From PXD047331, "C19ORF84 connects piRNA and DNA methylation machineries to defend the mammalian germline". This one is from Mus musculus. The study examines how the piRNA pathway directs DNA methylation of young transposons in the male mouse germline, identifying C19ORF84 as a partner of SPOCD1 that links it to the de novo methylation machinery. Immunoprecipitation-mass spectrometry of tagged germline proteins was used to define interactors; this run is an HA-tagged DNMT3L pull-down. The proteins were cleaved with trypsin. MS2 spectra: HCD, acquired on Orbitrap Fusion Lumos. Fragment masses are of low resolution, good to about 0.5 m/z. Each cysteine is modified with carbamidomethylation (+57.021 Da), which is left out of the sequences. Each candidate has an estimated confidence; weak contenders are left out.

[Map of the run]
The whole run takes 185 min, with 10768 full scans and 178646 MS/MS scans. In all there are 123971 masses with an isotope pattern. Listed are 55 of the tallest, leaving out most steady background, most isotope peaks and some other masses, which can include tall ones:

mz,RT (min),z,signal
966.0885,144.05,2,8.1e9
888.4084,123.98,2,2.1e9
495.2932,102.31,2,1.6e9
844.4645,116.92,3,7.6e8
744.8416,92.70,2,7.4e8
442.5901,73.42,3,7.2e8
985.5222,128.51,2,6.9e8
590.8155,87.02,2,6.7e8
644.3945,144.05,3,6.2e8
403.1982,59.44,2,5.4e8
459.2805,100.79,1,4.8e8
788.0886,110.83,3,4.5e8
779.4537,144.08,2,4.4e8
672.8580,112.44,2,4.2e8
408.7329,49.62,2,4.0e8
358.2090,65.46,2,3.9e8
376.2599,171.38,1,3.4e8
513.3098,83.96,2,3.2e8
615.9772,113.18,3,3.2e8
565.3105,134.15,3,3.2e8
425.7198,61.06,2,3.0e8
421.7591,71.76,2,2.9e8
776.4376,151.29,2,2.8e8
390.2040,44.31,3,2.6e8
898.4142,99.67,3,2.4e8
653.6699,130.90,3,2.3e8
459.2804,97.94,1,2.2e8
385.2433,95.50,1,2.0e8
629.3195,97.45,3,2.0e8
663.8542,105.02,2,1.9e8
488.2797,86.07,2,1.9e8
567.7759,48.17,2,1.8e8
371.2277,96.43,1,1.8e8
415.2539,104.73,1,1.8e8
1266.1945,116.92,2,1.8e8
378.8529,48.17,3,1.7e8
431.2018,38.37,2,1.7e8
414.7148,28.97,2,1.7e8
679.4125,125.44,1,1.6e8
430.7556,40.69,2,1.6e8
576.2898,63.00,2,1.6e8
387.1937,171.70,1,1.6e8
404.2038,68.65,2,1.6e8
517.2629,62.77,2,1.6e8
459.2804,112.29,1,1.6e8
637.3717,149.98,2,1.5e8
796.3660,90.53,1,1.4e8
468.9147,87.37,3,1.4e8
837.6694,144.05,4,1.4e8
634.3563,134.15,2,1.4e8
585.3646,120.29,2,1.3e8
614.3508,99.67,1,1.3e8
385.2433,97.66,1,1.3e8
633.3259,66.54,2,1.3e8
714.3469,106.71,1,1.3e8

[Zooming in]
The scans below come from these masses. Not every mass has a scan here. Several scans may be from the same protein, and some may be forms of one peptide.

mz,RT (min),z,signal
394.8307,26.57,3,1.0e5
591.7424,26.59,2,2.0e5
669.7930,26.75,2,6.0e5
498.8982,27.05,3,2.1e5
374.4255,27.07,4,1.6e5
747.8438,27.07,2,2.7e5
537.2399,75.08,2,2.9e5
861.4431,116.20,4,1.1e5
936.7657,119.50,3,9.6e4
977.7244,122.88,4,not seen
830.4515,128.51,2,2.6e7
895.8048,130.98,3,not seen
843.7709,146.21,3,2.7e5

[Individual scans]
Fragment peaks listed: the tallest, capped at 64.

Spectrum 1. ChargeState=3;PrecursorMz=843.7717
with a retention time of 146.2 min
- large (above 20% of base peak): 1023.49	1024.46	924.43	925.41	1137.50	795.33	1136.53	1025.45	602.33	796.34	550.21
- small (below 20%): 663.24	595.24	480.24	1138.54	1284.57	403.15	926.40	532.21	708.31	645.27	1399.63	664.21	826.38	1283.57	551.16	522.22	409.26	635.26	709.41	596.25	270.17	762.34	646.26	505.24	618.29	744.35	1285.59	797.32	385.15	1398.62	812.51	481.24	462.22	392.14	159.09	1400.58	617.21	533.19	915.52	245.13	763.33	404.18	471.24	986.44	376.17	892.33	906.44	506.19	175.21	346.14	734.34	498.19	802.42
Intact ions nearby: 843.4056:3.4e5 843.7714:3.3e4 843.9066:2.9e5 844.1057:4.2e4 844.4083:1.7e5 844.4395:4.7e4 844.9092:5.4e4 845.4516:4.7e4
Candidate peptides:
1. LTQNADCVVVLDNTALNLIATDR (55%)
Fragment annotation: y1 at 175.21 | y4 at 462.22 | y7 at 802.42 | y8 at 915.52 | y9 at 986.44

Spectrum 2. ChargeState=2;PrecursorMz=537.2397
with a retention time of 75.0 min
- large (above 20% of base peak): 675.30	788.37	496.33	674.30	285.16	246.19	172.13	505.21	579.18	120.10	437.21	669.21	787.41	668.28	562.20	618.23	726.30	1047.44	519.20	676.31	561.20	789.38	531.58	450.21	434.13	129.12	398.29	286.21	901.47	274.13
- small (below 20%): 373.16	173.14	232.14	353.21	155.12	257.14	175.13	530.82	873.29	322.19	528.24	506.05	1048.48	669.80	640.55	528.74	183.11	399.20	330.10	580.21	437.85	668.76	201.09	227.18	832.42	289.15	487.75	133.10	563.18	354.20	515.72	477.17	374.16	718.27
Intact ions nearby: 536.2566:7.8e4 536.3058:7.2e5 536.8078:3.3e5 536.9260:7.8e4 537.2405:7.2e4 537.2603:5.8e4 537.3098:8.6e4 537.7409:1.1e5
Candidate peptides:
1. EAFM[Oxidation]EQFR (99%)
Fragment annotation: Imm-F at 120.10 | y1 at 175.13 | b2-H2O at 183.11 | b2 at 201.09 | y2 at 322.19 | b3-H2O at 330.10 | y6 2+ at 437.21 | y3 at 450.21 | b4-H2O at 477.17 | prec-H2O 2+ at 528.24 | y4 at 579.18 | y4 isotope at 580.21 | y5 at 726.30 | y6 at 873.29

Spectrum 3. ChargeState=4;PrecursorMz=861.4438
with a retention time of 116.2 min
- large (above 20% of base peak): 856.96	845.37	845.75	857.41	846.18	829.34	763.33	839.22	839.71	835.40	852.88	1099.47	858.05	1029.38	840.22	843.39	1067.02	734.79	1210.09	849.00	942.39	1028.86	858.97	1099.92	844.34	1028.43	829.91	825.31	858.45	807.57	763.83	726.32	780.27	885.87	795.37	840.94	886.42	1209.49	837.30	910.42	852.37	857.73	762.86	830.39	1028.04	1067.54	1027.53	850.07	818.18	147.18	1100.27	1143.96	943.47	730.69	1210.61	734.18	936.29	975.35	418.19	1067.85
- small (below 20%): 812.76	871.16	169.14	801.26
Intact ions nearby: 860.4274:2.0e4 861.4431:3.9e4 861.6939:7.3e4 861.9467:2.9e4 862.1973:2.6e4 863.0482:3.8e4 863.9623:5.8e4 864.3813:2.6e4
Candidate peptides:
1. M[Oxidation]PDGGYPHGPPGPLGLLGVRPGM[Oxidation]PPQPQGPAPLR (90%)
Fragment annotation: y8 2+ at 418.19 | b7 at 734.18 | b23 3+ at 762.86 | b16 2+ at 780.27 | b24 3+ at 795.37 | y8 at 835.40 | b17 2+ at 837.30 | y25 3+ at 839.22 | prec-H2O 4+ at 856.96 | b8 at 871.16 | y17 2+ at 885.87 | b9-H2O at 910.42 | y28 3+ at 936.29 | y18 2+ at 942.39 | y20 2+ at 1028.04 | y31 3+ at 1028.86 | y32 3+ at 1067.02 | y33 3+ at 1099.47 | b23 2+ at 1143.96 | y24 2+ at 1210.09

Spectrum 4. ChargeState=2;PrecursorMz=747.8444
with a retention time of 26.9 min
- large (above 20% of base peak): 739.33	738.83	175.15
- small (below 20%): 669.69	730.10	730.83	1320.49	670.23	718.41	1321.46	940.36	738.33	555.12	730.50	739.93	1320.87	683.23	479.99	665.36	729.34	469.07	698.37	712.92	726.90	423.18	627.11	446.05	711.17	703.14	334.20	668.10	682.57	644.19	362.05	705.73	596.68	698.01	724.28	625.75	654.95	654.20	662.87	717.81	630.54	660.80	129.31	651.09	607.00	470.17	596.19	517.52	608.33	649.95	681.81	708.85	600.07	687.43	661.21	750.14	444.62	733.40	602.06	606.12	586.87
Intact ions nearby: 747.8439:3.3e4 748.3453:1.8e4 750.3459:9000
Candidate peptides:
1. RHESEEGDSHRR (95%)
Fragment annotation: y1 at 175.15 | b3 at 423.18 | y4 at 555.12 | y11 2+ at 669.69 | y5 at 670.23 | prec-H2O 2+ at 738.83 | b6-H2O at 750.14 | b8 at 940.36 | b11 at 1320.49

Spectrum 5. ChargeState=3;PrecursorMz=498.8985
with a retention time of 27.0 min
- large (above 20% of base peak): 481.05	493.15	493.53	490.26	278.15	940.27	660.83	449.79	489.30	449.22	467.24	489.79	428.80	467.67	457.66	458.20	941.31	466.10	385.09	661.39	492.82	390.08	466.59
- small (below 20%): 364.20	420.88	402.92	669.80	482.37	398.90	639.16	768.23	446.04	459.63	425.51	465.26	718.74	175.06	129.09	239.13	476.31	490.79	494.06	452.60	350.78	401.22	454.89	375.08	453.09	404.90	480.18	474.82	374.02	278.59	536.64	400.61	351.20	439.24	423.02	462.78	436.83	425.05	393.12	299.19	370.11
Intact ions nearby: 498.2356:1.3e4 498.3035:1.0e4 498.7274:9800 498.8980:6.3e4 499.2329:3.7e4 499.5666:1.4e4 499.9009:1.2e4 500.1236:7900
Same neutral mass as scan 4, in a different charge state and at about the same time. The peaks in common include that scan's b8, y1 and y11 2+.
Candidate peptides:
1. RHESEEGDSHRR (99%)
Fragment annotation: a1 at 129.09 | y1 at 175.06 | y4 2+ at 278.15 | y6 2+ at 364.20 | y7 2+ at 428.80 | y8 2+ at 493.53 | b5 at 639.16 | b11 2+ at 660.83 | y11 2+ at 669.80 | b6 at 768.23 | b8 at 940.27 | b8 isotope at 941.31

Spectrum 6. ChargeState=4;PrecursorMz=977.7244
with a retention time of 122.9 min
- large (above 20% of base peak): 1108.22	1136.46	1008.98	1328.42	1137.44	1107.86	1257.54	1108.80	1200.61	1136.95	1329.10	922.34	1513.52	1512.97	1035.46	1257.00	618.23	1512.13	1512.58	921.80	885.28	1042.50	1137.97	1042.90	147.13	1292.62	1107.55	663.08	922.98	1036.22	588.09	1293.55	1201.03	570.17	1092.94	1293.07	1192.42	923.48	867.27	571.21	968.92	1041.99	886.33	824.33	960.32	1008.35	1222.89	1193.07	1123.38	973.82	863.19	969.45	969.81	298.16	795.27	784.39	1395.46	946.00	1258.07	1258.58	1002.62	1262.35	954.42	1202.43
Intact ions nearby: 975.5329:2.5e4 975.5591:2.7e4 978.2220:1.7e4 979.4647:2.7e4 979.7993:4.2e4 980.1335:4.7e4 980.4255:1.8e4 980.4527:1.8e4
Candidate peptides:
1. QDAGSEPVTPASLAALQSDVQPVGHDYVEEVRNDEGK (90%)
Fragment annotation: y1 at 147.13 | b3-NH3 at 298.16 | b6 or y10 2+ at 588.09 | b8 at 784.39 | y13 2+ or y21-NH3 3+ at 795.27 | y14 2+ at 824.33 | b9 at 885.28 | b9 isotope at 886.33 | a10 at 954.42 | b20 2+ at 969.45 | y28-H2O 3+ at 1002.62 | y18 2+ at 1035.46 | y29 3+ at 1042.50 | y19 2+ at 1092.94 | y31 3+ at 1107.86 | b12-NH3 or b23-NH3 2+ at 1123.38 | y20 2+ at 1136.46 | y21 2+ at 1200.61 | y22 2+ at 1257.54 | y23 2+ at 1292.62 | y24 2+ at 1328.42 | b15 at 1395.46 | y28 2+ at 1512.13

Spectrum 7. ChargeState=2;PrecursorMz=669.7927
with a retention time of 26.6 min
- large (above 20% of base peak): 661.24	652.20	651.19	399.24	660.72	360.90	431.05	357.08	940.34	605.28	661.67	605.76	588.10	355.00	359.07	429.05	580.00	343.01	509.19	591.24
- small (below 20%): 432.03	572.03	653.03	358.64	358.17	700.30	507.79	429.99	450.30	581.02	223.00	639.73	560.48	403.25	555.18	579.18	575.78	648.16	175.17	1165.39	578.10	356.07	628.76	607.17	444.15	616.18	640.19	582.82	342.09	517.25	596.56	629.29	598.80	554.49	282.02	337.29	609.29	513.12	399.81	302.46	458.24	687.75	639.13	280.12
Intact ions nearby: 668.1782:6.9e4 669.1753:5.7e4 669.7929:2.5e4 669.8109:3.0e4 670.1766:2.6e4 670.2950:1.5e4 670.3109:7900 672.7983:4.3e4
Compared with scan 5, this peptide measures about 156.10 Da lighter. The peaks in common include that scan's b5, b8 and y1.
Candidate peptides:
1. RHESEEGDSHR (80%)
Fragment annotation: y1 at 175.17 | y3 at 399.24 | b5 at 639.13 | prec-H2O 2+ at 661.24 | y6 at 700.30 | b8 at 940.34

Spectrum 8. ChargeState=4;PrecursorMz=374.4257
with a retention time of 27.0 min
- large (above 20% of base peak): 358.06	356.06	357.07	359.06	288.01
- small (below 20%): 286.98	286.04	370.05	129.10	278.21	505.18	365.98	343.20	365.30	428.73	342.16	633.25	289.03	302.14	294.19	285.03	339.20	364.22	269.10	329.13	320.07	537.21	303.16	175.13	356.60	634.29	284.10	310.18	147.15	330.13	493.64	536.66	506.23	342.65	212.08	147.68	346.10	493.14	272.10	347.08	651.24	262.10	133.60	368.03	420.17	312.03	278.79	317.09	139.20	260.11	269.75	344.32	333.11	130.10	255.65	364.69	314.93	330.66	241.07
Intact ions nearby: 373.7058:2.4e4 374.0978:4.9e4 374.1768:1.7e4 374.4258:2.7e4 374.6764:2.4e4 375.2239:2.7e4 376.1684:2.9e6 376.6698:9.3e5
The same neutral mass as scan 5, at another charge and at about the same time. Recurring here: scan 5's y1, y4 2+ and y7 2+.
Candidate peptides:
1. RHESEEGDSHRR (99%)
Fragment annotation: a1 at 129.10 | y1 at 175.13 | y4 2+ at 278.21 | b2 at 294.19 | b9 3+ at 343.20 | prec-H2O 4+ at 370.05 | y7 2+ at 428.73 | b9-H2O 2+ at 505.18

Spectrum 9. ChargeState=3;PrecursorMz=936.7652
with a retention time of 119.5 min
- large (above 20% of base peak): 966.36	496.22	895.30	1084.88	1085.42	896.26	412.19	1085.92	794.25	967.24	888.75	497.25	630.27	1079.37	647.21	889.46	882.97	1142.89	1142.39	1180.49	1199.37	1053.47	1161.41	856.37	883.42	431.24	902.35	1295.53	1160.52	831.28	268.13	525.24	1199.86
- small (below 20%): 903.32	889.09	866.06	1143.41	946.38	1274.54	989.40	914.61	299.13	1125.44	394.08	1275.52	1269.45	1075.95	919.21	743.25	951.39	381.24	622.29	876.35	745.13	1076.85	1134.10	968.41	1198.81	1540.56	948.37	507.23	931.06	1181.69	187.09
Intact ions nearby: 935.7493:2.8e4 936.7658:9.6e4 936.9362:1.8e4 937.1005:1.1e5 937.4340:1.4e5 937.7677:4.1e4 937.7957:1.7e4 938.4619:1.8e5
Candidate peptides:
1. GSPGLLDPCEKDPFDTLATM[Oxidation]TDQQR (99%)
Fragment annotation: b4 at 299.13 | b5-H2O at 394.08 | b5 at 412.19 | y3 at 431.24 | b6-H2O at 507.23 | b6 at 525.24 | b7-H2O at 622.29 | y5 at 647.21 | y6 at 794.25 | b16-H2O 2+ or y22 3+ at 856.37 | y23 3+ at 888.75 | y7 at 895.30 | y7 isotope at 896.26 | prec-H2O 3+ at 931.06 | y8-H2O or b18-H2O 2+ at 948.37 | y8 at 966.36 | y8 isotope at 967.24 | y18-H2O 2+ at 1075.95 | y9 at 1079.37 | y18 2+ at 1084.88 | y19 2+ at 1142.89 | y10 at 1180.49 | y20 2+ at 1199.37 | b12 at 1269.45 | y11 at 1295.53

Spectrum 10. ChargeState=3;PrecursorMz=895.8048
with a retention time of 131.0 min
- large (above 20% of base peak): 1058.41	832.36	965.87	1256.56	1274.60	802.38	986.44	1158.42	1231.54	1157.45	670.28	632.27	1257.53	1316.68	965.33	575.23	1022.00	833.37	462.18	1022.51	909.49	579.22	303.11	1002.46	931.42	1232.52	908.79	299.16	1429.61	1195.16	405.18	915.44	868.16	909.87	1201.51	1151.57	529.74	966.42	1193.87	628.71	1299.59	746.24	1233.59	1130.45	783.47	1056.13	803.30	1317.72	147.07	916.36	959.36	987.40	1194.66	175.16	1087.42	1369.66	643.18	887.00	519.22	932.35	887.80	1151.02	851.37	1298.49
Candidate peptides:
1. RLTQNADCVVVLDNTALNLIATDR (99%)
Fragment annotation: y1 at 175.16 | y4 at 462.18 | b9 2+ at 529.74 | y5 at 575.23 | b10 2+ at 579.22 | b11 2+ at 628.71 | y7 at 802.38 | y7 isotope at 803.30 | y8 at 915.44 | b8 at 959.36 | y9 at 986.44 | y9 isotope at 987.40 | b19 2+ at 1056.13 | b9 at 1058.41 | y10 at 1087.42 | b10 at 1157.45 | y21 2+ at 1158.42 | y11 at 1201.51 | b11 at 1256.56 | b11 isotope at 1257.53 | y12 at 1316.68 | y12 isotope at 1317.72 | b12 at 1369.66 | y13 at 1429.61

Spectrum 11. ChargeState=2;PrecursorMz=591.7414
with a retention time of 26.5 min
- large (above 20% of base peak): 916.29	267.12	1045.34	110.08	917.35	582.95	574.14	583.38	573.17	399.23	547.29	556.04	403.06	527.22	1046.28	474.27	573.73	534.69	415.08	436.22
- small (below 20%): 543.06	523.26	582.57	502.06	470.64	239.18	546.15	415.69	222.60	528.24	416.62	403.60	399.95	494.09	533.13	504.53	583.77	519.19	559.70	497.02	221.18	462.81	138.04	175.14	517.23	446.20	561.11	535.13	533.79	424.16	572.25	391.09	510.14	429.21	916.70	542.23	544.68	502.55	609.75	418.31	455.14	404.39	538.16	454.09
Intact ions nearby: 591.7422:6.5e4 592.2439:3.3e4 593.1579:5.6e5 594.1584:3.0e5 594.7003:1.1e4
Candidate peptides:
1. HESEEGDSHR (98%)
Fragment annotation: y1 at 175.14 | a2 at 239.18 | b2 at 267.12 | y3 at 399.23 | a4 at 455.14 | y9 2+ at 523.26 | prec-H2O 2+ at 582.95 | y8 at 916.29 | y9 at 1045.34 | y9 isotope at 1046.28

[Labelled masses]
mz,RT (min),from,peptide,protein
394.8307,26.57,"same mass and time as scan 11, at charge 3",HESEEGDSHR,Fip1l1
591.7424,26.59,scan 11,HESEEGDSHR,Fip1l1
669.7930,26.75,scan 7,RHESEEGDSHR (uncertain),"Fip1l1, if the peptide is right"
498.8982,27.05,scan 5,RHESEEGDSHRR,Fip1l1
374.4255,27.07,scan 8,RHESEEGDSHRR,Fip1l1
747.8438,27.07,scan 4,RHESEEGDSHRR,Fip1l1
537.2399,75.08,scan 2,EAFM[Oxidation]EQFR,Tubg1
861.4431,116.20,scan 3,M[Oxidation]PDGGYPHGPPGPLGLLGVRPGM[Oxidation]PPQPQGPAPLR,Zfr
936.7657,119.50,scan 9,GSPGLLDPCEKDPFDTLATM[Oxidation]TDQQR,Zfr
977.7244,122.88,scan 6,QDAGSEPVTPASLAALQSDVQPVGHDYVEEVRNDEGK,Zfr
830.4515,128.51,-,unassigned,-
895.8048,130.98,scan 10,RLTQNADCVVVLDNTALNLIATDR,Tubg1
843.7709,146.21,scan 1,LTQNADCVVVLDNTALNLIATDR (uncertain),"Tubg1, if the peptide is right"

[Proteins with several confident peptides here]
- Scans 2 and 10: 2 peptides of Tubulin gamma-1 chain (Tubg1, P83887). These scans cover residues 194-217 and 402-409 of its 451 residues. Scan 1 may belong here too.
- Scans 3, 6 and 9: 3 peptides of Zinc finger RNA-binding protein (Zfr, O88532). These scans cover residues 542-578, 684-717 and 983-1007 of its 1074 residues.
- Scans 4, 5, 8 and 11: 2 peptides of Pre-mRNA 3'-end-processing factor FIP1 (Fip1l1, Q9D824). These scans cover residues 538-549 of its 581 residues. Scan 7 may belong here too.